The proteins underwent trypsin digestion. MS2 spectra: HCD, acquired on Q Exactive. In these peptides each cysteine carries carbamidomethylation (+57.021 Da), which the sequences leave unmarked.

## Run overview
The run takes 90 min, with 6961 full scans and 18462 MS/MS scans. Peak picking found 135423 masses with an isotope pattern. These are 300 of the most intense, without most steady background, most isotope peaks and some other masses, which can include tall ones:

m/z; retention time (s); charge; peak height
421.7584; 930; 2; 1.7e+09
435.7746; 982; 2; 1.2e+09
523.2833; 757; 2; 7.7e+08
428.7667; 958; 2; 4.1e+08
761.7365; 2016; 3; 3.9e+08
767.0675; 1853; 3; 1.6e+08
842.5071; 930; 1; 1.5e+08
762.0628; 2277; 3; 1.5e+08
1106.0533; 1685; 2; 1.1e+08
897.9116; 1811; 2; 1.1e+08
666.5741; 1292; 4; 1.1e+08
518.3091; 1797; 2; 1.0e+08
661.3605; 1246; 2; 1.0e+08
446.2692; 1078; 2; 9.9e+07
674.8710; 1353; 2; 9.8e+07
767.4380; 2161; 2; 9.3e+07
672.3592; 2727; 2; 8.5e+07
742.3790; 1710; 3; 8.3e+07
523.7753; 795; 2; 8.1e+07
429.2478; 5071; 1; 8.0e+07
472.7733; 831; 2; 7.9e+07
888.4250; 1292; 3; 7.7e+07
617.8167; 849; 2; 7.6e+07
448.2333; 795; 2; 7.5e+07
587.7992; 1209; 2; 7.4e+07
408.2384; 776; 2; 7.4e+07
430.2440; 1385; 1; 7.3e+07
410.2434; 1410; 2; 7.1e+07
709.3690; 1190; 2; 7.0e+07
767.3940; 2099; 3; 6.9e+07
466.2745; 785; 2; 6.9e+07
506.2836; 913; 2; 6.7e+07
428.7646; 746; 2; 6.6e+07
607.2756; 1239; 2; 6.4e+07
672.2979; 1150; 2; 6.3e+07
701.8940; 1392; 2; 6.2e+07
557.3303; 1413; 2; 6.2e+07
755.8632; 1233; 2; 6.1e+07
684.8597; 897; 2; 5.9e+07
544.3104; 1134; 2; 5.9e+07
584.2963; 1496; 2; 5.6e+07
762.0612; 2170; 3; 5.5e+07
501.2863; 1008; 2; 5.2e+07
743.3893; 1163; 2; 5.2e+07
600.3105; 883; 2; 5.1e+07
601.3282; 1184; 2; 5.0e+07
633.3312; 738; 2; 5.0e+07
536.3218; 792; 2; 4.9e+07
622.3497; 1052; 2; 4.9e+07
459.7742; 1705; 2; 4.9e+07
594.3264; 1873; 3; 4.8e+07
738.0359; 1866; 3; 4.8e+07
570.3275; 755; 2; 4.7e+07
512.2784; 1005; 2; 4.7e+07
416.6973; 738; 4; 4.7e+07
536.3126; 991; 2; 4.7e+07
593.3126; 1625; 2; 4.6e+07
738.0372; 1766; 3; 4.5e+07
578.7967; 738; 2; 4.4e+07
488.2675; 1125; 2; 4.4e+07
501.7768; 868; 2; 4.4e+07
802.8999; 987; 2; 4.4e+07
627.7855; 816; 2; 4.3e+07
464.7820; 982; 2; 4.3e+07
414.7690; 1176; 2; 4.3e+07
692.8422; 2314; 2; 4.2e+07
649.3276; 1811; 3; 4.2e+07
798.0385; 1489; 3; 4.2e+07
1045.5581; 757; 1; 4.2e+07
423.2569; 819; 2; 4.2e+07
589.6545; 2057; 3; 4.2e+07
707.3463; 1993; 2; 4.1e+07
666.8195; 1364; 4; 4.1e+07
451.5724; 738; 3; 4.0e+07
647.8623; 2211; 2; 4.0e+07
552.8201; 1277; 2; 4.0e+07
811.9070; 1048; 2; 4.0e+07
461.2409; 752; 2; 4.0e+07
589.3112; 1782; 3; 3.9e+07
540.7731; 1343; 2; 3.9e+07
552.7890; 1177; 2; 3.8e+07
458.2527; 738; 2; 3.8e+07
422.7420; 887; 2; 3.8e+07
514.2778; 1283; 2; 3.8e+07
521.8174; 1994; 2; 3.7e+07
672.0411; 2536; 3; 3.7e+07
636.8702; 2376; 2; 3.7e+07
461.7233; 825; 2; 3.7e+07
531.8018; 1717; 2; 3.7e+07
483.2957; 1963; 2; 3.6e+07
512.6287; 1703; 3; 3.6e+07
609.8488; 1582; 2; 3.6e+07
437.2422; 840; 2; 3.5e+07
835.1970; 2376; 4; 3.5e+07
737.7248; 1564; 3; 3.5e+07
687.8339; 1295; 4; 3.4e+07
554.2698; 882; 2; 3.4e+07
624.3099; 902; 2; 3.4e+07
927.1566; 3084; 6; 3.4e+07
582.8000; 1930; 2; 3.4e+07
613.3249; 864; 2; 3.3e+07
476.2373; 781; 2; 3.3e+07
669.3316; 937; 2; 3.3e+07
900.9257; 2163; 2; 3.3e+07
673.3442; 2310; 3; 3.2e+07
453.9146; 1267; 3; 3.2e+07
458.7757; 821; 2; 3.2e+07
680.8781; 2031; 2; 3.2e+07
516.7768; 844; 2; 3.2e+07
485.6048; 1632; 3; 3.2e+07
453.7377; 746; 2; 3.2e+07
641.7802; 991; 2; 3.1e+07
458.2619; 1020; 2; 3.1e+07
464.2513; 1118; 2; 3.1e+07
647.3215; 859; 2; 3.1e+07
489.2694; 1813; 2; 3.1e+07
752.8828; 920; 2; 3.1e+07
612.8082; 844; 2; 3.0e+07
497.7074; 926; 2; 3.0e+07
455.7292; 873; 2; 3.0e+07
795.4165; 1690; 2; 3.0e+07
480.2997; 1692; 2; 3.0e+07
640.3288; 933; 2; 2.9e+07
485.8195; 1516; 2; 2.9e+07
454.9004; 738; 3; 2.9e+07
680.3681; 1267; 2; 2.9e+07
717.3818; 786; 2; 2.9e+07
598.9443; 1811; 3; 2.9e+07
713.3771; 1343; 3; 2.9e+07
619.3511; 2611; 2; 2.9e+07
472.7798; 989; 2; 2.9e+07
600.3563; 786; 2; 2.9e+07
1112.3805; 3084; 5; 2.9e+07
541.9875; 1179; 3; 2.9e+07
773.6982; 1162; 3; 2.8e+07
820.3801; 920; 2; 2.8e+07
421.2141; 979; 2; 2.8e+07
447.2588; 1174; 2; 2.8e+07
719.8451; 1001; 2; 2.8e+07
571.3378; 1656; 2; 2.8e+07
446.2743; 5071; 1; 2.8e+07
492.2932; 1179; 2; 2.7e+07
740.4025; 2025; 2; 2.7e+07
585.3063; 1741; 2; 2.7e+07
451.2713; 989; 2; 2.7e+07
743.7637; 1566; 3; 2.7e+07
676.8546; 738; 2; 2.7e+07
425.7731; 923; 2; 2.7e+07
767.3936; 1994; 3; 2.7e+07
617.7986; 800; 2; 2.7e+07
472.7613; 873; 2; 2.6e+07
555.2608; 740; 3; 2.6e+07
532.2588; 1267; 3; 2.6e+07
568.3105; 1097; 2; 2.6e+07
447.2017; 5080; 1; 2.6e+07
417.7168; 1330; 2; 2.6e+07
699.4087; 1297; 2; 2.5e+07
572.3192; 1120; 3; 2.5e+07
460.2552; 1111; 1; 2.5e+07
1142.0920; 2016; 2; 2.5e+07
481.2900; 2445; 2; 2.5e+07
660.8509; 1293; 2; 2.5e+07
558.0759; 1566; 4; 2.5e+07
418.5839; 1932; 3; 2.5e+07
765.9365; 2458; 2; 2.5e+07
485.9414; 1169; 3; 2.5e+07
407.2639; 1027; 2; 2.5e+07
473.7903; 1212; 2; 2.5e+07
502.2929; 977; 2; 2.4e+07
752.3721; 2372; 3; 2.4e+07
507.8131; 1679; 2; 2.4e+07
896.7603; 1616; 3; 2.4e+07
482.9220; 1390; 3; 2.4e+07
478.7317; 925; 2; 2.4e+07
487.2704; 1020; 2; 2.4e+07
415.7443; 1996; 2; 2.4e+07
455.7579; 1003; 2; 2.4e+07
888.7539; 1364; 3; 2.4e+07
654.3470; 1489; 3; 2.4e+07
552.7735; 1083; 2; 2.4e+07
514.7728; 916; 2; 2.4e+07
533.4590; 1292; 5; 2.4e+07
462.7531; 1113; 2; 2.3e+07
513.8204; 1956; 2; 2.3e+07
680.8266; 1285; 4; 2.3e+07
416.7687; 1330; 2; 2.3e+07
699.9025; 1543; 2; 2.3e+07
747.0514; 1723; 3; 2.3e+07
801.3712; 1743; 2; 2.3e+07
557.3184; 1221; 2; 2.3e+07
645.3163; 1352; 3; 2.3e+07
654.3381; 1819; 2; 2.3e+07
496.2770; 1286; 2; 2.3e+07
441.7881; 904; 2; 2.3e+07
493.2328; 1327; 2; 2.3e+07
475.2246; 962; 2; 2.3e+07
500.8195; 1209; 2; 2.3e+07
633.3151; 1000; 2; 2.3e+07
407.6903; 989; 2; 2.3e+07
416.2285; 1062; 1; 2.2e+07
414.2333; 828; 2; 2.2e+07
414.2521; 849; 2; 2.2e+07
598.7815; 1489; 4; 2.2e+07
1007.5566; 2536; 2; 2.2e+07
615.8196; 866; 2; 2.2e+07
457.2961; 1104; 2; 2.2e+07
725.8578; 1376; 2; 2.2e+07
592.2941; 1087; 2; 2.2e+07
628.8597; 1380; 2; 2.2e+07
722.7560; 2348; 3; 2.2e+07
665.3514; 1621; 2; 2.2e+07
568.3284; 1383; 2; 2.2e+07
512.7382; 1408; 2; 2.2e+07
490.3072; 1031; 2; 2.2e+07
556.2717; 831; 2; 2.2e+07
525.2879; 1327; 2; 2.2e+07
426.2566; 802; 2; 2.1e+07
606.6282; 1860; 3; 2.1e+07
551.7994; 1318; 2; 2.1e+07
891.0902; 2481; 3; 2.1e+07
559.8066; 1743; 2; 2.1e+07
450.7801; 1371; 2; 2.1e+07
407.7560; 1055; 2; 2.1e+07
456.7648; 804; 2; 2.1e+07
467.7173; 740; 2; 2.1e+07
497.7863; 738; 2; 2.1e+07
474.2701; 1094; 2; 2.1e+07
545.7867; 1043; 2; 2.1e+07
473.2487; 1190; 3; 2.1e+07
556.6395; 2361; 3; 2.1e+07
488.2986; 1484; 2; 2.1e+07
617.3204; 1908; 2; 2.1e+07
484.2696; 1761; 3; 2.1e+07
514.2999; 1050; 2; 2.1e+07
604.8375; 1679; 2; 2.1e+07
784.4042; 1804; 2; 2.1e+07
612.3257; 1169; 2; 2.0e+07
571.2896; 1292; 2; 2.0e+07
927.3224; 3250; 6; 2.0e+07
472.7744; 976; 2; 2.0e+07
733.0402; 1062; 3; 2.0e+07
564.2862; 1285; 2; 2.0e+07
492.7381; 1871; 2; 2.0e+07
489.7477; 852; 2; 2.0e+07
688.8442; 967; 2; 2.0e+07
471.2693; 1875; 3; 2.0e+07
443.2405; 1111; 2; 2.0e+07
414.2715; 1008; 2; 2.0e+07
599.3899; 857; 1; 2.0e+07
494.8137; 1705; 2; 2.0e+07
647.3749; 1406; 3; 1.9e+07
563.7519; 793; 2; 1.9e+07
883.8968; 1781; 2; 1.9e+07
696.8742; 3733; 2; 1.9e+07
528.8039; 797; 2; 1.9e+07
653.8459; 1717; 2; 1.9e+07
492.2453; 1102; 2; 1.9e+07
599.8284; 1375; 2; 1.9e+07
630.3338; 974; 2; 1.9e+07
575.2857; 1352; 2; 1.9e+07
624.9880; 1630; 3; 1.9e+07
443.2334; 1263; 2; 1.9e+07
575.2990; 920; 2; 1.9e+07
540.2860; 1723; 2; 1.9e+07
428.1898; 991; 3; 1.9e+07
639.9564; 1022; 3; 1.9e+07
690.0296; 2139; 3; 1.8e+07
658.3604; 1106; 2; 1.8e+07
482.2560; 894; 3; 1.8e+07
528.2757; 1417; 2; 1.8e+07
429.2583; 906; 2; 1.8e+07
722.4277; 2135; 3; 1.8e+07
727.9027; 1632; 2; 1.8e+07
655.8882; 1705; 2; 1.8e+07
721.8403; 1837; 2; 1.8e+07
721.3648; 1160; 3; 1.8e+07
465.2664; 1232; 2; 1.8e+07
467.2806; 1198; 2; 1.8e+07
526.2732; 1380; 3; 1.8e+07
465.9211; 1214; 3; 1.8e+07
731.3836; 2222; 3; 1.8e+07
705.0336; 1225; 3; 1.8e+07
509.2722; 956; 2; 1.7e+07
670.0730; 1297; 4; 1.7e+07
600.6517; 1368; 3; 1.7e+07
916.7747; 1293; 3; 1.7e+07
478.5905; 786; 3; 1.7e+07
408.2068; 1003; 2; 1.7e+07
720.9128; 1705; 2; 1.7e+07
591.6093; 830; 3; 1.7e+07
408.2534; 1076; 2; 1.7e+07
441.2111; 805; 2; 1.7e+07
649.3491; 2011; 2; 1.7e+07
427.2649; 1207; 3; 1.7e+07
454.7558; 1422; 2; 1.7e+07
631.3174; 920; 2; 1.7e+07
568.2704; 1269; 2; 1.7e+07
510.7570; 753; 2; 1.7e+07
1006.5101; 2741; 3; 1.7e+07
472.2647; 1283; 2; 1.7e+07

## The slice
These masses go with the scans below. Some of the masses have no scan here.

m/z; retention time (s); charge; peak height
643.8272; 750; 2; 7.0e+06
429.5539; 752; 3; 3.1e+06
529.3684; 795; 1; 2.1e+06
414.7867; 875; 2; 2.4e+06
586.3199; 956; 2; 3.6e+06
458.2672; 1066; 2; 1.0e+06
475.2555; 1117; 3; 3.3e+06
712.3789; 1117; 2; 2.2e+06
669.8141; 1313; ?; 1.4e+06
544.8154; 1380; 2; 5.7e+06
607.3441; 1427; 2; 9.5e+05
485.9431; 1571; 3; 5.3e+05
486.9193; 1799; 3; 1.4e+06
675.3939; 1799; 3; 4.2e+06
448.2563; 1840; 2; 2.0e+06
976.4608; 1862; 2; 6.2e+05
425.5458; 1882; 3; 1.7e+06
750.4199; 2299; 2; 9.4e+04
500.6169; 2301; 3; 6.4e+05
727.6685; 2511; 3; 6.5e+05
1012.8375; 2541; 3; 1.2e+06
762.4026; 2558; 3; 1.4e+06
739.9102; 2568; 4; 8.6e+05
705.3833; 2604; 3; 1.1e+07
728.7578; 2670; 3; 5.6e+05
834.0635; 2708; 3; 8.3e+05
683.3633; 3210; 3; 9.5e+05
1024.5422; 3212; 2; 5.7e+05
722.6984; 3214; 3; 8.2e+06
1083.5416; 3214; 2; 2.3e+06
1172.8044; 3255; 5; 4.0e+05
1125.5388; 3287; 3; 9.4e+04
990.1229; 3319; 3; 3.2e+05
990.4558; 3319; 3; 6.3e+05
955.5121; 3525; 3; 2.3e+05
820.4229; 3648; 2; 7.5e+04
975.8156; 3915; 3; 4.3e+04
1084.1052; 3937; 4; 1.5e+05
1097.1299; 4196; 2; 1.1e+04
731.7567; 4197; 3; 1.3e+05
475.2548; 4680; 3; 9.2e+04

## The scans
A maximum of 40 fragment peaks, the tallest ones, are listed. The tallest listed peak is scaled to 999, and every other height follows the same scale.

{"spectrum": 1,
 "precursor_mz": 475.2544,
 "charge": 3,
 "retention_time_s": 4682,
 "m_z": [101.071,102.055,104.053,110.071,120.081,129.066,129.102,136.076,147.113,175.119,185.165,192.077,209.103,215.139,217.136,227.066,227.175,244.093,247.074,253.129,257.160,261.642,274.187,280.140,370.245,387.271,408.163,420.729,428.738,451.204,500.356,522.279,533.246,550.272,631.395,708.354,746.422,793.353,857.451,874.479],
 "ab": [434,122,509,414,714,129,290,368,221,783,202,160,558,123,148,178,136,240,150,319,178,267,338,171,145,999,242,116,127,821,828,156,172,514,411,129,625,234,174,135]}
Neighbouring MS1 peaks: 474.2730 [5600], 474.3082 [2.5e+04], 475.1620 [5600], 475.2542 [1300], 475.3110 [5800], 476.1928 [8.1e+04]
Likeliest peptide: AHANGVQDMILVR
Est. probability: 99%
Assignments:
y3	387.271
y4	500.356
b5	451.204
y1	175.119
y6	746.422
b2	209.103
b6	550.272
M immonium	104.053
Q immonium	101.071
H immonium	110.071
y5	631.395
y2	274.187
internal QD	244.093
b8	793.353
y2-NH3	257.160
y7-NH3	857.451
b6-NH3	533.246
b3	280.140
a6	522.279
internal DM	247.074
y3-NH3	370.245
internal IL	227.175
y7	874.479
y7-H2O²⁺	428.738

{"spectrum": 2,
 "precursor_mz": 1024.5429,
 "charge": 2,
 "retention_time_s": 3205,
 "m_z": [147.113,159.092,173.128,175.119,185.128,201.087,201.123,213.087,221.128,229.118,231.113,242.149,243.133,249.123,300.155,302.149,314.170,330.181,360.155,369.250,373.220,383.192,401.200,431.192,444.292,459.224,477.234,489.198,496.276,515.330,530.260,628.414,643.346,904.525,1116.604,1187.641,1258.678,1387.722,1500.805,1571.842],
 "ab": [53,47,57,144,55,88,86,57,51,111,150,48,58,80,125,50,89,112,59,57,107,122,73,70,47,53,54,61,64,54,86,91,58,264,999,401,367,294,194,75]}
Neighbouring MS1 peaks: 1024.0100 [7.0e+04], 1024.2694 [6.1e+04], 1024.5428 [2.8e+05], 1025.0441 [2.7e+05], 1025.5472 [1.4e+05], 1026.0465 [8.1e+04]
Likeliest peptide: FTVEALEAAPDFEIAGIVR
Est. probability: 99%
Assignments:
y10	1116.604
y11	1187.641
y12	1258.678
y13	1387.722
y8	904.525
y14	1500.805
b2-H2O	231.113
y1	175.119
internal VEA	300.155
b3-H2O	330.181
internal VE	229.118
y6	628.414
internal EAL	314.170
internal EA	201.087
internal TV	201.123
b5-H2O	530.260
b2	249.123
y15	1571.842
internal TVEA	401.200
internal APDF	431.192
internal PDFE	489.198
internal PDF	360.155
b6-H2O	643.346
internal LE	243.133
internal TV-CO	173.128
internal PD	213.087
internal AL	185.128
b4	477.234
y5	515.330
b4-H2O	459.224
a2	221.128
internal IAG	242.149
y4	444.292

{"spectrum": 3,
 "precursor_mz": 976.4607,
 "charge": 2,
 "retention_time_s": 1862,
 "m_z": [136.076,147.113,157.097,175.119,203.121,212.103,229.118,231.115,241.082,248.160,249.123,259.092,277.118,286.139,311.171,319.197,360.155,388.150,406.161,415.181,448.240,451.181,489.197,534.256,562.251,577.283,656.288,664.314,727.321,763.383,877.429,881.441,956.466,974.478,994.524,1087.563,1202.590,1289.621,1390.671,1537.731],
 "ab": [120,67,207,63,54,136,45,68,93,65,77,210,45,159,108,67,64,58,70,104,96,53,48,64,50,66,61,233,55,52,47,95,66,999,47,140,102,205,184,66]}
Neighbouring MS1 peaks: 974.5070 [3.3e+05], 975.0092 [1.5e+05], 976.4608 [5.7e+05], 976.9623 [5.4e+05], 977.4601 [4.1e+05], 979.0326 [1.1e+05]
Likeliest peptide: GVEEFTSDIPNVSEEATK
Est. probability: 99%
Assignments:
y9	974.478
y6	664.314
internal EE	259.092
b2	157.097
y12	1289.621
y13	1390.671
b3	286.139
y10	1087.563
internal PN	212.103
internal PNV	311.171
b4	415.181
y11	1202.590
y4	448.240
internal EE-H2O	241.082
internal FT	249.123
internal EEF	406.161
internal FT-H2O	231.115
y1	147.113
y3	319.197
y9-H2O	956.466
y5	577.283
y14	1537.731
y2	248.160
a5	534.256
internal PNVSEE	656.288
internal EEF-H2O	388.150
internal FTSD	451.181
y7	763.383
b5	562.251
y8	877.429
internal VE	229.118
internal EF	277.118

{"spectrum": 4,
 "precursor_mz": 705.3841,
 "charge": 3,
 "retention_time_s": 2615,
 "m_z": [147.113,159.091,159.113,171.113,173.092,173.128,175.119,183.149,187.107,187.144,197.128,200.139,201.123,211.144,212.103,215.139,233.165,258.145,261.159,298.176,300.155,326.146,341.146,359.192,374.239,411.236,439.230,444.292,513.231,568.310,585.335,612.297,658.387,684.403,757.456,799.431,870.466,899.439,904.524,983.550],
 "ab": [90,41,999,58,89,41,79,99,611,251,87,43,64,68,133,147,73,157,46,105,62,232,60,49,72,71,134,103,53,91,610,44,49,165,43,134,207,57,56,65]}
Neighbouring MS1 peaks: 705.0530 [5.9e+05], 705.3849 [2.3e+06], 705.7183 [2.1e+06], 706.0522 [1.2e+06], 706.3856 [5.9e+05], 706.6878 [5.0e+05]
Likeliest peptide: unknown

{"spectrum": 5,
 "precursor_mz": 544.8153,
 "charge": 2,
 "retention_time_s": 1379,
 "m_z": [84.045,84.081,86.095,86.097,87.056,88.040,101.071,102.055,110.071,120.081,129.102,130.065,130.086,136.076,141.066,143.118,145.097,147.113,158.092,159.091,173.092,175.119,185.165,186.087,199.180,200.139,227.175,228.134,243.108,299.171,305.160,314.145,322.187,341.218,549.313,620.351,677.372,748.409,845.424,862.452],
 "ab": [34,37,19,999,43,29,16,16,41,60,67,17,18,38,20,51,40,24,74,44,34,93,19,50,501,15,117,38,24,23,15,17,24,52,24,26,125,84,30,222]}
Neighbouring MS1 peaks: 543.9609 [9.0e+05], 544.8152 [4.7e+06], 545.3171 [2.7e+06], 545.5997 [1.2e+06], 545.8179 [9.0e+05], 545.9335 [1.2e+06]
Likeliest peptide: IQVAQLNFR
Est. probability: 75%
Assignments:
L/I immonium	86.097
y5	677.372
y1	175.119
y6	748.409
y1-NH3	158.092
F immonium	120.081
b3	341.218
N immonium	87.056
internal QV	228.134
Q-NH3 immonium	84.045
y2	322.187
y4	549.313
internal QVA	299.171
Q immonium	101.071
y2-NH3	305.160
internal QV-CO	200.139

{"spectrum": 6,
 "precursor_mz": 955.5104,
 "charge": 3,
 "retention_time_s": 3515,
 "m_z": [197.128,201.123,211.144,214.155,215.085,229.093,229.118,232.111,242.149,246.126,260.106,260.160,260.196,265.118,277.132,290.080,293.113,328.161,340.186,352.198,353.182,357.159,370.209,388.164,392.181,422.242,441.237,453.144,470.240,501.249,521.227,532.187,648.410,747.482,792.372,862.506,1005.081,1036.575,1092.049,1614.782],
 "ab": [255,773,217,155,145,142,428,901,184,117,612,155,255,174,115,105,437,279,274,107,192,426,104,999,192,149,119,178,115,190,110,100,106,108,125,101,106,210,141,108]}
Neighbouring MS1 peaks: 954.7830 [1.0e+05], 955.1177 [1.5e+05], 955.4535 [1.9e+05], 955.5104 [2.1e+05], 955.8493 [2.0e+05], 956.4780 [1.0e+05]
Likeliest peptide: CVQIQYPIETGPGFNALIDVLLM[+15.9949]KK isolated at M+1
Est. probability: 90%
Assignments:
b3	388.164
a2	232.111
b2	260.106
internal PIE	340.186
y19²⁺	1036.575
b4	501.249
y3	422.242
b6	792.372
y6	747.482
y5	648.410
internal QIQ	370.209
y7	862.506

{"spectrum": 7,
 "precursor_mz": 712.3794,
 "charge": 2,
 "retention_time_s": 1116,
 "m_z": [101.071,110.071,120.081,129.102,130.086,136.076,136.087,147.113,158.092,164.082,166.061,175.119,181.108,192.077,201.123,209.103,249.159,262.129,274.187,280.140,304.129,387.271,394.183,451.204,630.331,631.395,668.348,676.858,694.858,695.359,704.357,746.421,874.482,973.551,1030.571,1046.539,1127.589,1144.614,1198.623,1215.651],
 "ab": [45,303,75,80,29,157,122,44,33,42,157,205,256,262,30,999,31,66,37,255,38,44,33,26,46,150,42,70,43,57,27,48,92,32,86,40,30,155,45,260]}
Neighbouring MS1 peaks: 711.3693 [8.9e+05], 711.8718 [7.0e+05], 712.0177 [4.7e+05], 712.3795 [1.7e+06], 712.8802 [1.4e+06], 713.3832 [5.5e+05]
Same neutral mass as scan 1, in a different charge state, but 59 min earlier. Recurring here: scan 1's b3, b5, y1, y2, y3, y5, y6 and y7.
Likeliest peptide: AHANGVQDMILVR
Est. probability: 99%
Assignments:
b2	209.103
H immonium	110.071
y11	1215.651
a2	181.108
b3	280.140
y1	175.119
y10	1144.614
y5	631.395
y7	874.482
y9	1030.571
y12²⁺	676.858
b3-H2O	262.129
y6	746.421
Q immonium	101.071
y11-NH3	1198.623
y3	387.271
y12-NH3²⁺	668.348
y2	274.187
b4	394.183
y1-NH3	158.092
y8	973.551
y10-NH3	1127.589
b5	451.204

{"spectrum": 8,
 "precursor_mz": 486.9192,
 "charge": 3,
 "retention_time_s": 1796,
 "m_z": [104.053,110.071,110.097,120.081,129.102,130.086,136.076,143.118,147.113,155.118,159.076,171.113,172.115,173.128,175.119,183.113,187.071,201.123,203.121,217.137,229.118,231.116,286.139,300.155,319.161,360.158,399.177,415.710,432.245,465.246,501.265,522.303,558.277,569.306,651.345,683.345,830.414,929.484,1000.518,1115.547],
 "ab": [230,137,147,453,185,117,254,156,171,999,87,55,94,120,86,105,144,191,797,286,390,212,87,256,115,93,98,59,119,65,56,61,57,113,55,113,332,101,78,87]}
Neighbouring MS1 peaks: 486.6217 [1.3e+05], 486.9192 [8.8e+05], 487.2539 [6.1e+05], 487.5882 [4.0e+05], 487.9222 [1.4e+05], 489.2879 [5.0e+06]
Likeliest peptide: VMLDAVFNHLGDK
Est. probability: 99%
Assignments:
a2	203.121
F immonium	120.081
internal LD	229.118
y7	830.414
internal LDA	300.155
M immonium	104.053
b2	231.116
internal LD-CO	201.123
y1-H2O	129.102
y1	147.113
internal AV-CO	143.118
internal DA	187.071
H immonium	110.071
y4	432.245
y1-NH3	130.086
y3	319.161
y5	569.306
y6	683.345
y8	929.484
internal FNH	399.177
internal MLD	360.158
internal DAV	286.139
y10	1115.547
internal DA-CO	159.076
y9	1000.518
y8²⁺	465.246
y7²⁺	415.710
y10²⁺	558.277
internal AV	171.113

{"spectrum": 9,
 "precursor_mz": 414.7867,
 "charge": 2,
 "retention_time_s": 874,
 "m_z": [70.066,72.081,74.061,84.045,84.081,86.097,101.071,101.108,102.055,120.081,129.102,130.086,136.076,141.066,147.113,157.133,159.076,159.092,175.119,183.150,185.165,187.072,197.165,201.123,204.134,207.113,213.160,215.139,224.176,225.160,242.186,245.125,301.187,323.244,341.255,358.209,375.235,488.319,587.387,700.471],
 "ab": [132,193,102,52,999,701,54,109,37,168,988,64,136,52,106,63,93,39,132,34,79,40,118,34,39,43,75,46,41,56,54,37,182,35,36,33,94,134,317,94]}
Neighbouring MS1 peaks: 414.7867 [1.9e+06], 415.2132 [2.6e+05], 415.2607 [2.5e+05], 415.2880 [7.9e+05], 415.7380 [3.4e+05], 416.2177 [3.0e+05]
Likeliest peptide: KLVILSR
Est. probability: 95%
Assignments:
K-NH3 immonium	84.081
L/I immonium	86.097
y5	587.387
V immonium	72.081
y4	488.319
y1	175.119
a1	101.108
y6	700.471
y3	375.235
b2-NH3	225.160
b2	242.186
b2-H2O	224.176
y2-NH3	245.125
b3	341.255
b3-H2O	323.244
y3-NH3	358.209

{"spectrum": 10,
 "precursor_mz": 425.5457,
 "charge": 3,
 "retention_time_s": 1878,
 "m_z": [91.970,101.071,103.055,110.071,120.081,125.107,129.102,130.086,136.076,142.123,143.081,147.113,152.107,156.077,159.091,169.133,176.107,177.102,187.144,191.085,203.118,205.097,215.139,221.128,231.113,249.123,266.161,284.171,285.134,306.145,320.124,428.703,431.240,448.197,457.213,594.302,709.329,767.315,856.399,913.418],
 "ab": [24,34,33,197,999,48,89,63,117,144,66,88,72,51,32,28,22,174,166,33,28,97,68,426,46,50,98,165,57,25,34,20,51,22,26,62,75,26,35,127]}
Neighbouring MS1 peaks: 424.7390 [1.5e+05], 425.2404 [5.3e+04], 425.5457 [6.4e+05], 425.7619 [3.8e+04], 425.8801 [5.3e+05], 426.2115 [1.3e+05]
Likeliest peptide: LTFGFDYFHK
Est. probability: 99%
Assignments:
F immonium	120.081
internal TF-CO	221.128
H immonium	110.071
internal FG-CO	177.102
a2	187.144
y2	284.171
y7	913.418
Y immonium	136.076
y2-H2O	266.161
internal FG	205.097
y1-H2O	129.102
y1	147.113
y5	709.329
b2	215.139
y1-NH3	130.086
y4	594.302
internal FH	285.134
y3	431.240
internal TF	249.123
internal TF-H2O	231.113
y6	856.399
internal GFD	320.124
y7²⁺	457.213
internal TFG	306.145
internal YFH	448.197
y6²⁺	428.703

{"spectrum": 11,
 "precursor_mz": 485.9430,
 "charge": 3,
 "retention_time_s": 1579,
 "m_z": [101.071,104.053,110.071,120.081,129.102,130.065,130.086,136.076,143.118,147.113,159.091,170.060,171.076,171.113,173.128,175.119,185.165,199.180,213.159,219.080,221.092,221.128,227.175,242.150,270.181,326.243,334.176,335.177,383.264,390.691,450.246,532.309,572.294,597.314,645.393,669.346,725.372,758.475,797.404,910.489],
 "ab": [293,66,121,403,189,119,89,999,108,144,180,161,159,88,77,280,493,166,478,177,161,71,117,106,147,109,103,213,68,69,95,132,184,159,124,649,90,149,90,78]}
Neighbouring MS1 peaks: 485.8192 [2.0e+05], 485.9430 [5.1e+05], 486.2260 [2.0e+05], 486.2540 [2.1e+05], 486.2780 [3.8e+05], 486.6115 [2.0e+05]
Likeliest peptide: YGIVLLQPPYHR
Est. probability: 99%
Assignments:
Y immonium	136.076
y5	669.346
Q immonium	101.071
y1	175.119
y5²⁺	335.177
y4	572.294
b2	221.092
internal GIV	270.181
H immonium	110.071
internal IVL	326.243
b3	334.176
y6	797.404
y7	910.489
y6-NH3²⁺	390.691
internal GIVL	383.264

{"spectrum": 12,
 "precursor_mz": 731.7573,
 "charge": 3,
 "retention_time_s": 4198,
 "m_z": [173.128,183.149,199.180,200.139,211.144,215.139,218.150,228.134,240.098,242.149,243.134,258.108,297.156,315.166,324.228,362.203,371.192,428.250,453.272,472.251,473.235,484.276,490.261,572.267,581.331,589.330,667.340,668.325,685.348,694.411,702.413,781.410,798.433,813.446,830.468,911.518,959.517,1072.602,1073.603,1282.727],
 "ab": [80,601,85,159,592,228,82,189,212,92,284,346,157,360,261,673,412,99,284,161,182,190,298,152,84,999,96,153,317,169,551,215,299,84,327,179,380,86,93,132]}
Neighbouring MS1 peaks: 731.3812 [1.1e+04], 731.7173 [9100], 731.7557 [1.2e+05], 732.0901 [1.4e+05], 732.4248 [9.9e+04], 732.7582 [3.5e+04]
Likeliest peptide: ISNIQEILPLLEQIVQSGAK
Est. probability: 99%
Assignments:
y6	589.330
y4	362.203
internal LP-CO	183.149
internal LP	211.144
y7	702.413
internal IQE	371.192
y9	959.517
b3	315.166
internal QE	258.108
y8	830.468
b6	685.348
b7	798.433
y5	490.261
internal EI	243.134
internal EILP	453.272
internal ILP	324.228
internal EI-CO	215.139
b7-NH3	781.410
internal QE-H2O	240.098
internal IQEI	484.276
internal NI	228.134
y5-NH3	473.235
b8	911.518
internal PLLEQI	694.411
y5-H2O	472.251
y2-H2O	200.139
b3-H2O	297.156
b6-NH3	668.325
y12	1282.727
b4	428.250
b6-H2O	667.340
y10 M+1	1073.603
internal IQ	242.149
y10	1072.602
internal PLLEQ	581.331
y8-NH3	813.446
y2	218.150
a2	173.128

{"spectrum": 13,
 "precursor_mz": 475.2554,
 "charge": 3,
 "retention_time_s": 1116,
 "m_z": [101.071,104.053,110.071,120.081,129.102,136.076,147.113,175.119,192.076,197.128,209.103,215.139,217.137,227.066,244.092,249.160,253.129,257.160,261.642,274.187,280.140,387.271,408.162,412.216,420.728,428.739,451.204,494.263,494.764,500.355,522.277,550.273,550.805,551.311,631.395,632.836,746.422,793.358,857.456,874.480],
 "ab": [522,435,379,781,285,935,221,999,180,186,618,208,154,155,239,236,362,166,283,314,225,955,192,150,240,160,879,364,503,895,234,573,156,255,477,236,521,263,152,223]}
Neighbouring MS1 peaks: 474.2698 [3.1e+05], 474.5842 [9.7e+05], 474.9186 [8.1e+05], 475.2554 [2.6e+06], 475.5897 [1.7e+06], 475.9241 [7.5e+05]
Same neutral mass as scan 7, at another charge and at about the same time. Recurring here: that scan's b3, b5, y1, y2, y3, y5, y6 and y7.
Likeliest peptide: AHANGVQDMILVR
Est. probability: 99%
Assignments:
y1	175.119
y3	387.271
y4	500.355
b5	451.204
b2	209.103
b6	550.273
Q immonium	101.071
y6	746.422
y5	631.395
M immonium	104.053
H immonium	110.071
y2	274.187
b8	793.358
internal QD	244.092
a6	522.277
b3	280.140
y7	874.480
y2-NH3	257.160
y7-H2O²⁺	428.739
y7-NH3	857.456

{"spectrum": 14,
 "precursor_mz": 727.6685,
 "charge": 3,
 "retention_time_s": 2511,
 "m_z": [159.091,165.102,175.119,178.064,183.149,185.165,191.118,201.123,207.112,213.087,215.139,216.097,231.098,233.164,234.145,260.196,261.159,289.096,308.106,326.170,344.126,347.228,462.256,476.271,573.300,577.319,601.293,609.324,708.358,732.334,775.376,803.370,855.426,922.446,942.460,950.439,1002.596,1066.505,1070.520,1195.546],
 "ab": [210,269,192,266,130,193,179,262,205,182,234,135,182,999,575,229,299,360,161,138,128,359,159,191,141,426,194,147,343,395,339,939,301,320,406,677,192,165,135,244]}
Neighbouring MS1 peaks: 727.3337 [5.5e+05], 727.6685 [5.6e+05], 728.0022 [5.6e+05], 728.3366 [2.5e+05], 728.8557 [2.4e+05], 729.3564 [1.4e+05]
Likeliest peptide: SDREIMAFCQSFMTELSK isolated at M+1
Est. probability: 99%
Assignments:
b7	803.370
b8	950.439
y2	234.145
y5	577.319
y8	942.460
b6	732.334
internal CQ	289.096
y3	347.228
y6	708.358
a7	775.376
a8	922.446
y7	855.426
internal LS	201.123
b5	601.293
y4	476.271
internal TE	231.098
internal TE-H2O	213.087
internal FC	308.106
a5	573.300
y9	1070.520
internal QS	216.097

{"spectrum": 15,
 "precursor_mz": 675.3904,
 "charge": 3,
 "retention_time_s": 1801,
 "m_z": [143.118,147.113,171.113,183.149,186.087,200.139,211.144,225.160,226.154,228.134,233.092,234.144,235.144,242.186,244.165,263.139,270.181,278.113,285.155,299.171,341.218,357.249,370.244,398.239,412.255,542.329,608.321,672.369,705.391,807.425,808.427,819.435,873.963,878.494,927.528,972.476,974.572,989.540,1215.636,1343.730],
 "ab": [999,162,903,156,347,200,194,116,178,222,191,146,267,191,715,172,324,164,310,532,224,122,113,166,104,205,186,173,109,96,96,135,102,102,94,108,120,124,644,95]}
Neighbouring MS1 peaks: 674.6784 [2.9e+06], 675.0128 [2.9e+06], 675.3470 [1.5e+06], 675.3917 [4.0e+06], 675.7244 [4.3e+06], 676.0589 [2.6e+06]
Likeliest peptide: AVVANLLKPEGLNYGQLPK
Est. probability: 99%
Assignments:
a2	143.118
b2	171.113
y2	244.165
y11	1215.636
internal ANL	299.171
internal AN	186.087
b3	270.181
internal VAN	285.155
b4	341.218
internal NL	228.134
y5	542.329
internal NL-CO	200.139
internal LP	211.144
a3	242.186
y11²⁺	608.321
y2-H2O	226.154
y12²⁺	672.369
internal VANL	398.239
internal NY	278.113
y1	147.113
internal LP-CO	183.149
y7	819.435
y9	989.540
y3	357.249
y6	705.391
internal ANLL	412.255
y12	1343.730
y17²⁺	927.528

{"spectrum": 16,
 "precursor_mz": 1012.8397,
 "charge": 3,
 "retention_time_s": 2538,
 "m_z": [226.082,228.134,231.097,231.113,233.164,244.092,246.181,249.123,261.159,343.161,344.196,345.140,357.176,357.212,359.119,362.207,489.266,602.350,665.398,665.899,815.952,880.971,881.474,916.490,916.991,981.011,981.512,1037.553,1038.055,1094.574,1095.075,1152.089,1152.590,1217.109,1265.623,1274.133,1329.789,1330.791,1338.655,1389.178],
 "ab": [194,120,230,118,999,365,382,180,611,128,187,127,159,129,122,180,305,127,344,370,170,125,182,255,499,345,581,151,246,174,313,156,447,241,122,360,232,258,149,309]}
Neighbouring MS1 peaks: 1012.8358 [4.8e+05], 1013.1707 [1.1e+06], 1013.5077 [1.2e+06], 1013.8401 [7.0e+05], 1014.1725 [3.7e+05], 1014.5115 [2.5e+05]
Likeliest peptide: IFTENEDNLEAMNADVRPYVLINEVK
Est. probability: 90%
Assignments:
a2	233.164
b2	261.159
y17²⁺ M+1	981.512
y16²⁺ M+1	916.991
y2	246.181
y11²⁺ M+1	665.899
internal EN	244.092
y17²⁺	981.011
y11²⁺	665.398
y19²⁺ M+1	1095.075
y4	489.266
y11 M+1	1330.791
y16²⁺	916.490
y18²⁺ M+1	1038.055
y11	1329.789
internal TE	231.097
internal EN-H2O	226.082
b3-H2O	344.196
y15²⁺ M+1	881.474
internal FT	249.123
b3	362.207
y19²⁺	1094.574
internal NLE	357.176
y20²⁺	1152.089
y18²⁺	1037.553
y3-H2O	357.212
internal DNL	343.161
internal TEN	345.140
y5	602.350
y15²⁺	880.971
internal NED	359.119
b22-H2O²⁺	1265.623
internal NL	228.134
internal FT-H2O	231.113

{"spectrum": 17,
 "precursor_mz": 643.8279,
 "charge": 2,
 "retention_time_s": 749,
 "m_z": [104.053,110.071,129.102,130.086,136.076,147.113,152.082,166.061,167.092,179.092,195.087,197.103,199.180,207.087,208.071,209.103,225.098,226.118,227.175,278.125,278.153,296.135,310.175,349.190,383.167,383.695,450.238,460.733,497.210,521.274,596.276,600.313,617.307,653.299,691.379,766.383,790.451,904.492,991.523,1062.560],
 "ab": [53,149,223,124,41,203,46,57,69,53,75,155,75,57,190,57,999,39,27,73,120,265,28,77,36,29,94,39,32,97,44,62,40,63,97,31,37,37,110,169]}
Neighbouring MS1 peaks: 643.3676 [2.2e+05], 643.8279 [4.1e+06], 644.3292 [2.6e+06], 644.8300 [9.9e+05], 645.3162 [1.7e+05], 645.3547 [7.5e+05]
Likeliest peptide: SHASNVGIATAMK
Est. probability: 99%
Assignments:
b2	225.098
b3	296.135
y1-H2O	129.102
y1	147.113
y11	1062.560
a2	197.103
H immonium	110.071
y1-NH3	130.086
y2	278.153
y10	991.523
y7	691.379
y5	521.274
y4	450.238
y3	349.190
b3-H2O	278.125
b7	653.299
y12²⁺	600.313
internal HA	209.103
b2-H2O	207.087
M immonium	104.053
b6	596.276
b10-H2O²⁺	460.733
y9	904.492
y8	790.451
b4	383.167
b5	497.210
b8	766.383
b8²⁺	383.695

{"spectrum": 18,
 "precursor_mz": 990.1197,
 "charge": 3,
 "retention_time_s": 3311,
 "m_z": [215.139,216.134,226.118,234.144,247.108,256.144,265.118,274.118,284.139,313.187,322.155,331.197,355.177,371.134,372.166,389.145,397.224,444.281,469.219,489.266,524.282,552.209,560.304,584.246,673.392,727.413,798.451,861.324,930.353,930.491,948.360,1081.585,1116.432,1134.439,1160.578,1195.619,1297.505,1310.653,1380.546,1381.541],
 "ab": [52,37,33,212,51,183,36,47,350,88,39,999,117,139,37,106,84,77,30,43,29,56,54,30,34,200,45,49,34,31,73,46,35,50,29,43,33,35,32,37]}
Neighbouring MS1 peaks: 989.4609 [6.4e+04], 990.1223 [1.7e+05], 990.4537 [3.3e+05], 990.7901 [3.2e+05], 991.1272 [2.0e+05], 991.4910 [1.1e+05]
Likeliest peptide: AYHTCNNSWYTLFDGGPWAPWIPSK
Est. probability: 99%
Assignments:
y3	331.197
internal PW	284.139
y2	234.144
y6	727.413
internal PW-CO	256.144
internal PWA	355.177
y3-H2O	313.187
internal PWI	397.224
y4	444.281
b8	948.360
internal TL	215.139
internal YT-H2O	247.108
b9	1134.439
b7	861.324
internal SW	274.118
y9	1081.585
y7	798.451
y11	1195.619
b3	372.166
y2-H2O	216.134
b11-H2O M+1	1381.541
internal YT	265.118
b9-H2O	1116.432
y12	1310.653
b8-H2O	930.353
b10	1297.505
b11-H2O	1380.546

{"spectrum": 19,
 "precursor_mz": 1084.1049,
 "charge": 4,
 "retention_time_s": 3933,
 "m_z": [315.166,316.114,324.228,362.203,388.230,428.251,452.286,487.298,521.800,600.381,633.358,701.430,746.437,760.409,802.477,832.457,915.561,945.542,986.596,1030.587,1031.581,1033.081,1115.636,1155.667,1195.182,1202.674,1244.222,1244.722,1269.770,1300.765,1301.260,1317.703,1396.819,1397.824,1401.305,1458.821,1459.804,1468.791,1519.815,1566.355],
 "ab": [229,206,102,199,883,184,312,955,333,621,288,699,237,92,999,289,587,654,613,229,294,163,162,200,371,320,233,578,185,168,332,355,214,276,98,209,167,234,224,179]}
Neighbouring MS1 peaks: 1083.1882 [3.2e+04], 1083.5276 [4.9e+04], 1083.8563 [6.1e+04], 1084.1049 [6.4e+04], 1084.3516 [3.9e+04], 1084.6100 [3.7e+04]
Likeliest peptide: ISNLKEFLPILQPAAESGRPLLVIAEDVDSEALTTLVVNR isolated at M+2
Est. probability: 95%
Assignments:
y7	802.477
y4	487.298
y3	388.230
y6	701.430
b8	945.542
y5	600.381
y9	986.596
y8	915.561
b23²⁺ M+1	1244.722
y12	1317.703
b9²⁺	521.800
b24²⁺ M+1	1301.260
y11	1202.674
internal PILQ	452.286
b7	832.457
b12 M+1	1397.824
b23²⁺	1244.222
b3	315.166
b12	1396.819
internal AED	316.114
b10	1155.667
b4	428.251
b24²⁺	1300.765
b19²⁺	1033.081
y10	1115.636
internal LPI	324.228

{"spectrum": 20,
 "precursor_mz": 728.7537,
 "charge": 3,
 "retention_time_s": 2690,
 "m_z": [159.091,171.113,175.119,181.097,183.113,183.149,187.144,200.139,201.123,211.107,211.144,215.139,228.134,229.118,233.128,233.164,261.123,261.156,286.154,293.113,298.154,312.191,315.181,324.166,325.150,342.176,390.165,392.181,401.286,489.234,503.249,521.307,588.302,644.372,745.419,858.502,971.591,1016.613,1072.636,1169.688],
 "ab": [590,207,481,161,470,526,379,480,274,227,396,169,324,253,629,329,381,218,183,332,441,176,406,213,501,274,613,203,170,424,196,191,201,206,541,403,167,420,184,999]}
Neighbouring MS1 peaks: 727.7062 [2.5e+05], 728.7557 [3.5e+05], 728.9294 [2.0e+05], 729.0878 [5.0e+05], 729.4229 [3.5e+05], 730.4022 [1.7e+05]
Likeliest peptide: LPYEVVWKPTLITNELIR
Est. probability: 99%
Assignments:
y10	1169.688
internal PYE	390.165
W immonium	159.091
y6	745.419
a2	183.149
y1	175.119
internal PYEV	489.234
y7	858.502
b2	211.144
y5	644.372
internal YEV	392.181
internal PYEVV	588.302
b4	503.249
y9	1072.636
internal PTL	312.191
y3	401.286
y8	971.591

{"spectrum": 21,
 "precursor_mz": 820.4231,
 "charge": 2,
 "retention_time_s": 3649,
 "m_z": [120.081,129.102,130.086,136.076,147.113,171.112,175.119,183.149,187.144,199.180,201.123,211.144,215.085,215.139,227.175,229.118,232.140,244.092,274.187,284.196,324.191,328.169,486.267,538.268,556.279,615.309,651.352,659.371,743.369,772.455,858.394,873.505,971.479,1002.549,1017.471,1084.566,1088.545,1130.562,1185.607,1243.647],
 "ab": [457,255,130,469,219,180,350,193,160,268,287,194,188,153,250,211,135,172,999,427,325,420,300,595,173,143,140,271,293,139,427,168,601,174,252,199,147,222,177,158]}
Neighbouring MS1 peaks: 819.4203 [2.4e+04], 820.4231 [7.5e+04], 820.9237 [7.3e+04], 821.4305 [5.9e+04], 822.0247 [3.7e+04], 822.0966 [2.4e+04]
Likeliest peptide: [-17.0265]-QVIMTILDQEPDVR
Est. probability: 99%
Assignments:
y2	274.187
y8	971.479
b5-H2O	538.268
y7	858.394
y1	175.119
b3	324.191
y4	486.267
y6	743.369
internal LD-CO	201.123
internal IL-CO	199.180
internal IL	227.175
internal LD	229.118
y9	1084.566
y10	1185.607
b5	556.279
internal DQ	244.092
internal TI-CO	187.144
internal TI	215.139
y5	615.309
b6-H2O	651.352

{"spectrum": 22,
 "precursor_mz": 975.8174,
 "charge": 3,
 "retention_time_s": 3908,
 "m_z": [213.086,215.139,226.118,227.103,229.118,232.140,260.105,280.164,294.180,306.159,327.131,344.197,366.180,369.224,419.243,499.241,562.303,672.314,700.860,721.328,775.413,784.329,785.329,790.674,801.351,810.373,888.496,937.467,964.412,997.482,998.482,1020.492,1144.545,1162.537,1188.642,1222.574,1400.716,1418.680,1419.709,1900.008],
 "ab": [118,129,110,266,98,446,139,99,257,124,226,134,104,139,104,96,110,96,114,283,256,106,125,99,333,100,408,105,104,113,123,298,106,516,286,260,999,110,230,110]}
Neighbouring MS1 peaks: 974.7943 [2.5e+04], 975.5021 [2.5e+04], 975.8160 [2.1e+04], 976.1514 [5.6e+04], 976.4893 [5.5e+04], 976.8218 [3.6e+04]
Likeliest peptide: VCNANIEPVFFAYPDNSVLNEILMR
Est. probability: 90%
Assignments:
y12	1400.716
y7	888.496
b7	801.351
y10	1188.642
y6	775.413
internal PDN	327.131
b2	260.105
internal PVF	344.197
y2	306.159
b9 M+1	998.482
y12²⁺	700.860
b9	997.482
internal PVFFA	562.303
b10	1144.545
b7-NH3	784.329
y3	419.243
internal FFA	366.180
b6	672.314

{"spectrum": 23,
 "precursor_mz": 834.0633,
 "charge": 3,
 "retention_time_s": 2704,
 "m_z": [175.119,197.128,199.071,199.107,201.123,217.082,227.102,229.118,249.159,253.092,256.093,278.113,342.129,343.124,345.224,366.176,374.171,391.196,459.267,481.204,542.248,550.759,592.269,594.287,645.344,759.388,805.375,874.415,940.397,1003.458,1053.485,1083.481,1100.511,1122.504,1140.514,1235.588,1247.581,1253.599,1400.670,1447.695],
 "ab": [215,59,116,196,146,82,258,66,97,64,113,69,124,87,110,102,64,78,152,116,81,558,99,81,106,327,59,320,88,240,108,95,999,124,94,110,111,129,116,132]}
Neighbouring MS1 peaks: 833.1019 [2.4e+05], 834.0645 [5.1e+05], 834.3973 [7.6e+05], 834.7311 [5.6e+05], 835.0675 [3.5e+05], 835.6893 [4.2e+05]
Likeliest peptide: GSESVDLDHISLFPEDNWNGLR
Est. probability: 99%
Assignments:
y9	1100.511
y9²⁺	550.759
y6	759.388
y7	874.415
internal PE	227.102
y8	1003.458
y1	175.119
internal PE-CO	199.107
y4	459.267
internal IS	201.123
y12	1447.695
b12	1253.599
internal PED	342.129
b11-H2O	1122.504
b13	1400.670
internal DLDH	481.204
internal SE-H2O	199.071
b3-H2O	256.093
y10	1247.581
b12-H2O	1235.588
y3	345.224
b10	1053.485
y5	645.344
internal LDH	366.176
y9-NH3	1083.481
b11	1140.514
b9	940.397
b4-H2O	343.124
internal SE	217.082
y9-NH3²⁺	542.248
internal DL	229.118
internal DH	253.092
internal FPE	374.171

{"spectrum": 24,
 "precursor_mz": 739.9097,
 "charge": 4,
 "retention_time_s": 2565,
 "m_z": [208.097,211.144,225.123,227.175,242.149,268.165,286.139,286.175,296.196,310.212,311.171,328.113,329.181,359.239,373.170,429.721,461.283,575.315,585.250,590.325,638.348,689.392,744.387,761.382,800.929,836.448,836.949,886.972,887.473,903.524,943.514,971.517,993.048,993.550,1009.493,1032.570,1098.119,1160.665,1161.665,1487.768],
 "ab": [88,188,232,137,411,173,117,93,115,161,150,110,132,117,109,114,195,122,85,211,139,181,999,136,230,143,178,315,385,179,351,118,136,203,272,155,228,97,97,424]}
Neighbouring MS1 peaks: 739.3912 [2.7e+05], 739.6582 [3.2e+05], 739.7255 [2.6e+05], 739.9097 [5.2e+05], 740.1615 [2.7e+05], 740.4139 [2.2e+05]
Likeliest peptide: LQSLGDFPIVLTALPDDKETLVEASKR isolated at M+1
Est. probability: 99%
Assignments:
y13²⁺	744.387
y13	1487.768
b2	242.149
y16²⁺ M+1	887.473
y17²⁺	943.514
y16²⁺	886.972
b2-NH3	225.123
y14²⁺	800.929
y20²⁺	1098.119
y5	590.325
y18²⁺ M+1	993.550
y4	461.283
internal PI	211.144
y6	689.392
y8	903.524
y15²⁺ M+1	836.949
y7³⁺	268.165
internal PIV	310.212
y9	1032.570
b3-H2O	311.171
y15²⁺	836.448
y11²⁺	638.348
b7	761.382
y18²⁺	993.048
b3	329.181
b9	971.517
internal LGD	286.139
internal PDD	328.113
internal DKE	373.170
y10 M+1	1161.665
y10	1160.665
internal LTA	286.175
internal PDDKE	585.250

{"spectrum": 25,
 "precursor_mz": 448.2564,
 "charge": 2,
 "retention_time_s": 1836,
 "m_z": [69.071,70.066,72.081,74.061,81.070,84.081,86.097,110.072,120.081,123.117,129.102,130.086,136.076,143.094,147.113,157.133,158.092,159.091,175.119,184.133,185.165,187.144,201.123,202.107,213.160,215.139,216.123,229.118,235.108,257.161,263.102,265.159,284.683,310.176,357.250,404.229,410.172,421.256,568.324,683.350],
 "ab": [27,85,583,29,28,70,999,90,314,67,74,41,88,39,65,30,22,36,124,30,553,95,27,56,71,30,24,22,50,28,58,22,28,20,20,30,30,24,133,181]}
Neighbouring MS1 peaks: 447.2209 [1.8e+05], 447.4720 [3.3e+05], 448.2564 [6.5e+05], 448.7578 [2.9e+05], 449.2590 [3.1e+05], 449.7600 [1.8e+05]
Likeliest peptide: VIDFFVR
Est. probability: 95%
Assignments:
L/I immonium	86.097
V immonium	72.081
a2	185.165
F immonium	120.081
y5	683.350
y4	568.324
y1	175.119
b2	213.160
internal DF	263.102
internal DF-CO	235.108
internal DFF	410.172
y3-NH3	404.229
y2-NH3	257.161
internal ID-CO	201.123
y3	421.256
y1-NH3	158.092
internal ID	229.118
b3-H2O	310.176

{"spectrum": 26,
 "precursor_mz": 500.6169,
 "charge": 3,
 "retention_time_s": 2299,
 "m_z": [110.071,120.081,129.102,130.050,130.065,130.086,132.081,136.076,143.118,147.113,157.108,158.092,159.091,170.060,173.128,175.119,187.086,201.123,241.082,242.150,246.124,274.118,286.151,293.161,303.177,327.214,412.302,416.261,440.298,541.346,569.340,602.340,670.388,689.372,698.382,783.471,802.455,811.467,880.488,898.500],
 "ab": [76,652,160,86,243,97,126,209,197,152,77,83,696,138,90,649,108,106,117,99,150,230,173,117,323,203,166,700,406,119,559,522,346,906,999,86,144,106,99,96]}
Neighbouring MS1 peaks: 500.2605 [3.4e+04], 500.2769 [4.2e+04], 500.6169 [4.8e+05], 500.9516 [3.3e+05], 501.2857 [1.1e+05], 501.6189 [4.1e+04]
Likeliest peptide: RGLLEELSWLQR
Est. probability: 99%
Assignments:
b6	698.382
y5	689.372
y3	416.261
W immonium	159.091
y1	175.119
b5	569.340
y4	602.340
b4	440.298
a6	670.388
y2	303.177
internal SW	274.118
b3	327.214
y2-NH3	286.151
a4	412.302
internal SW-CO	246.124
y6	802.455
a5	541.346
y4-NH3²⁺	293.161
b7	811.467
internal LS	201.123
b8-H2O	880.488
internal LQ	242.150
b8	898.500
internal LS-CO	173.128
a7	783.471
y1-NH3	158.092
y1-H2O	157.108

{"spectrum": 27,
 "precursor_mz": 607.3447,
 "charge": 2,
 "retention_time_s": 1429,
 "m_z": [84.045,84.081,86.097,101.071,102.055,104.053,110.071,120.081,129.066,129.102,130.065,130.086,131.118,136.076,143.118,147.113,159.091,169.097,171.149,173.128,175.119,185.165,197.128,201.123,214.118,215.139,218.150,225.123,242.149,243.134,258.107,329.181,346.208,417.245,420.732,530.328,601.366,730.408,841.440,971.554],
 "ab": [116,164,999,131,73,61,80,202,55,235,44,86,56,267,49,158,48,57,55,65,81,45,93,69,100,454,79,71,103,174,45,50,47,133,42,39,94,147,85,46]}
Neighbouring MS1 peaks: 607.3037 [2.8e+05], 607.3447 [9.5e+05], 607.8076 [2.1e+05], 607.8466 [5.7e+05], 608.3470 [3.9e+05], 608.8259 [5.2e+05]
Likeliest peptide: EILQEALAQAK
Est. probability: 99%
Assignments:
L/I immonium	86.097
a2	215.139
y1-H2O	129.102
b2	243.134
K-NH3 immonium	84.081
y1	147.113
y7	730.408
y4	417.245
Q immonium	101.071
E-H2O immonium	84.045
internal LQ	242.149
y6	601.366
y1-NH3	130.086
y8-NH3	841.440
y2	218.150
a1	102.055
b2-H2O	225.123
y2-NH3	201.123
y3-NH3	329.181
y3	346.208
y9	971.554
internal QE	258.107
y8-H2O²⁺	420.732
y5	530.328

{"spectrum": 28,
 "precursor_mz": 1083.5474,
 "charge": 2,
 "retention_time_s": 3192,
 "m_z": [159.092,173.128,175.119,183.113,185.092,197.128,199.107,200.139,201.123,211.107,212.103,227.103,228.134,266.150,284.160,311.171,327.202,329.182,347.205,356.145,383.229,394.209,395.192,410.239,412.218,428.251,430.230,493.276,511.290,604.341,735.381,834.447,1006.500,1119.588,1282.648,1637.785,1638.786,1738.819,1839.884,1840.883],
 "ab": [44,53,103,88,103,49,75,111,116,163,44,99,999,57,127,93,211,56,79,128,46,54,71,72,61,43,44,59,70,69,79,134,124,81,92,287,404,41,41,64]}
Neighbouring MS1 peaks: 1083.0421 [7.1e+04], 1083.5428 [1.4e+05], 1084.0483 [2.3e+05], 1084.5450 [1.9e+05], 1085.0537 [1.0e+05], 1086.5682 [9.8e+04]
Likeliest peptide: VQVTTPEEYLGDVMGSITAR
Est. probability: 99%
Assignments:
b2	228.134
y15 M+1	1638.786
y15	1637.785
b3	327.202
b2-NH3	211.107
y8	834.447
internal PEE	356.145
y10	1006.500
internal VT	201.123
a2	200.139
y1	175.119
internal PE	227.103
internal QVT-H2O	311.171
y12	1282.648
internal VT-H2O	183.113
y11	1119.588
y7	735.381
y3	347.205
internal TP	199.107
b4-H2O	410.239
b5-H2O	511.290
y6	604.341
y17 M+1	1840.883
internal QVT	329.182
internal VT-CO	173.128
internal QVTT	430.230
b4	428.251
y17	1839.884
y16	1738.819

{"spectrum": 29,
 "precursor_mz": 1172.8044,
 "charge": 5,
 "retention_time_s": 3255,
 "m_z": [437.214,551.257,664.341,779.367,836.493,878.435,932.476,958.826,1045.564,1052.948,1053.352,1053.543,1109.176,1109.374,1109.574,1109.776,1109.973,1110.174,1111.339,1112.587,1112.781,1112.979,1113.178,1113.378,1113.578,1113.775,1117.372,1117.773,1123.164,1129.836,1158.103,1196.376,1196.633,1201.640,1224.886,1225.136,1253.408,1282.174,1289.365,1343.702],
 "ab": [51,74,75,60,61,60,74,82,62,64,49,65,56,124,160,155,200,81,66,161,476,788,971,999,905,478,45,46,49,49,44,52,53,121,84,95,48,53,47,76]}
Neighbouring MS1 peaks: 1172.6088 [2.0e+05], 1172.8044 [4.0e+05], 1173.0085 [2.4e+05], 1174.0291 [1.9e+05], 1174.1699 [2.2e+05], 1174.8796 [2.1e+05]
Likeliest peptide: none found

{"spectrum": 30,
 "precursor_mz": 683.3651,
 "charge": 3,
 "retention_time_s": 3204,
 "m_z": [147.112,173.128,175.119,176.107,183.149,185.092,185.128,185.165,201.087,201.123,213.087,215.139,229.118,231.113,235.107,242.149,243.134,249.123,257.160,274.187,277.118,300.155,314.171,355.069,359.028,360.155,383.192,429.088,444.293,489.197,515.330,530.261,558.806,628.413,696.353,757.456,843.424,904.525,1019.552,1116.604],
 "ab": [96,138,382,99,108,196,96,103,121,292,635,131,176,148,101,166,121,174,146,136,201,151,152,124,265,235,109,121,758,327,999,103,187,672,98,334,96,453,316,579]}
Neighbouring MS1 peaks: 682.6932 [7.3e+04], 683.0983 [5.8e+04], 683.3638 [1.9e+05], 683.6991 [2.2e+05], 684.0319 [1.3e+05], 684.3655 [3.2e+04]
Same neutral mass as scan 2, in a different charge state and at about the same time. The peaks in common include that scan's b2, y1, y4, y5, y6, y8 and y10.
Likeliest peptide: FTVEALEAAPDFEIAGIVR
Est. probability: 99%
Assignments:
y5	515.330
y4	444.293
y6	628.413
internal PD	213.087
y10	1116.604
y8	904.525
y1	175.119
y7	757.456
internal PDFE	489.197
y9	1019.552
internal TV	201.123
internal PDF	360.155
internal FE	277.118
internal PD-CO	185.092
y10²⁺	558.806
internal VE	229.118
b2	249.123
internal IAG	242.149
internal EAL	314.171
internal VEA	300.155
b2-H2O	231.113
y2-NH3	257.160
internal TV-CO	173.128
y2	274.187
internal LE-CO	215.139
internal LE	243.134
internal EA	201.087
b5-H2O	530.261
b8-H2O	843.424
internal AL	185.128

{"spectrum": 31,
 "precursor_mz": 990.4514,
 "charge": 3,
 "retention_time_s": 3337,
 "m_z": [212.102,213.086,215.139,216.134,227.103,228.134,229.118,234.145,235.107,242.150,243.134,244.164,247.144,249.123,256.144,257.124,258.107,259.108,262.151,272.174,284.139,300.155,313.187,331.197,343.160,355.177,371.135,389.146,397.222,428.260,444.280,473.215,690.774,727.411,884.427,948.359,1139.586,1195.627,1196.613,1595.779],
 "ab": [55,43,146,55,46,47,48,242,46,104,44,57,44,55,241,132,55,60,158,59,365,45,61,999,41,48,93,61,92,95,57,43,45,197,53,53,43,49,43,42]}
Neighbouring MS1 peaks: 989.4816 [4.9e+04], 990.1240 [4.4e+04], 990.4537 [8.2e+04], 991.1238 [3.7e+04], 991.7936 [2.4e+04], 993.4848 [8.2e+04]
Likeliest peptide: AYHTCNNSWYTLFDGGPWAPWIPSK isolated at M+1
Est. probability: 60%
Other contenders: AYHTCNN[+0.9840]SWYTLFDGGPWAPWIPSK [15%]; AYHTCN[+0.9840]NSWYTLFDGGPWAPWIPSK [15%]
Assignments, taking the likeliest candidate:
y3	331.197
internal PW	284.139
y2	234.145
internal PW-CO	256.144
y6	727.411
internal TL	215.139
internal PWI	397.222
y3-H2O	313.187
y4	444.280
internal GGP	212.102
y2-H2O	216.134
b8	948.359
y11	1195.627
internal PWA	355.177
b2	235.107
b11-H2O²⁺	690.774
b4	473.215

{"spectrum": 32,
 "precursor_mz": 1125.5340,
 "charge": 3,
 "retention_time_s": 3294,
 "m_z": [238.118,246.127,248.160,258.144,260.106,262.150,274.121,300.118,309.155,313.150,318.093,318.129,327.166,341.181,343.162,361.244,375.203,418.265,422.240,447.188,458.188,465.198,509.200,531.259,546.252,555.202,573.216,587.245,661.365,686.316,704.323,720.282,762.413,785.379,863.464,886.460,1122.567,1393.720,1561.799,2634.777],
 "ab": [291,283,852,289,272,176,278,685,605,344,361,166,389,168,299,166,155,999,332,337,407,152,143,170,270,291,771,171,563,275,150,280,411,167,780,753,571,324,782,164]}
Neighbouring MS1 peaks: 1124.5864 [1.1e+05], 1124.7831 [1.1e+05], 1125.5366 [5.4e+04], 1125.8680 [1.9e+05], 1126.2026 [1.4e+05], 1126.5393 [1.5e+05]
Likeliest peptide: FSETVSAVCLPSASDDFPAGTLCVTTGWGLTK
Est. probability: 90%
Assignments:
y4	418.265
y2	248.160
y15	1561.799
y8	863.464
internal PSASDD	573.216
internal SET-H2O	300.118
y10	1122.567
y6	661.365
y7	762.413
internal PSASD	458.188
internal PAGT	327.166
internal SDD	318.093
b4-H2O	447.188
y13	1393.720
internal PSAS	343.162
internal VSA	258.144
internal CL-CO	246.127
internal CL	274.121
internal VC	260.106
b5-H2O	546.252
y3	361.244
internal SET	318.129
b4	465.198
b7-H2O	704.323

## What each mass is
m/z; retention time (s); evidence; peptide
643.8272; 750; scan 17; SHASNVGIATAMK
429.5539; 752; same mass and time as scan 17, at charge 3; SHASNVGIATAMK
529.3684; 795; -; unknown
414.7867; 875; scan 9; KLVILSR
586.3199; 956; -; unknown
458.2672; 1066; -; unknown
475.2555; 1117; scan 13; AHANGVQDMILVR
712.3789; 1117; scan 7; AHANGVQDMILVR
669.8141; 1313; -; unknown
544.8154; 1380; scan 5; IQVAQLNFR (uncertain)
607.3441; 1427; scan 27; EILQEALAQAK
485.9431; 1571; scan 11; YGIVLLQPPYHR
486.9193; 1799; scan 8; VMLDAVFNHLGDK
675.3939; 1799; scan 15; AVVANLLKPEGLNYGQLPK
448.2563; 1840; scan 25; VIDFFVR
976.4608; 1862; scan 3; GVEEFTSDIPNVSEEATK
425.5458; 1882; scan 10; LTFGFDYFHK
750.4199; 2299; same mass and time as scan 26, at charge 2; RGLLEELSWLQR
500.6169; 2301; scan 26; RGLLEELSWLQR
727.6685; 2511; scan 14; SDREIMAFCQSFMTELSK isolated at M+1
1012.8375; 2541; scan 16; IFTENEDNLEAMNADVRPYVLINEVK
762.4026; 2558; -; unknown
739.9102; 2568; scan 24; LQSLGDFPIVLTALPDDKETLVEASKR isolated at M+1
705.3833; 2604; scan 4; unknown
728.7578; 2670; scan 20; LPYEVVWKPTLITNELIR
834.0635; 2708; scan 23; GSESVDLDHISLFPEDNWNGLR
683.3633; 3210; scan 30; FTVEALEAAPDFEIAGIVR
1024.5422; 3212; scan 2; FTVEALEAAPDFEIAGIVR
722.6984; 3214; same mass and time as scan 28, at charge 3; VQVTTPEEYLGDVMGSITAR
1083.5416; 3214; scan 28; VQVTTPEEYLGDVMGSITAR
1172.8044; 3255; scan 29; unknown
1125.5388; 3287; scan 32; FSETVSAVCLPSASDDFPAGTLCVTTGWGLTK
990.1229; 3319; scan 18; AYHTCNNSWYTLFDGGPWAPWIPSK
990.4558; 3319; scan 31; AYHTCNNSWYTLFDGGPWAPWIPSK isolated at M+1 (uncertain)
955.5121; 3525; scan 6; CVQIQYPIETGPGFNALIDVLLM[+15.9949]KK isolated at M+1
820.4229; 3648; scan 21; [-17.0265]-QVIMTILDQEPDVR
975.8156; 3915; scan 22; VCNANIEPVFFAYPDNSVLNEILMR
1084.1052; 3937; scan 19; ISNLKEFLPILQPAAESGRPLLVIAEDVDSEALTTLVVNR isolated at M+2
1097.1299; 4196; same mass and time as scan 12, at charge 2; ISNIQEILPLLEQIVQSGAK
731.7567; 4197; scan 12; ISNIQEILPLLEQIVQSGAK
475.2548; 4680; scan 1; AHANGVQDMILVR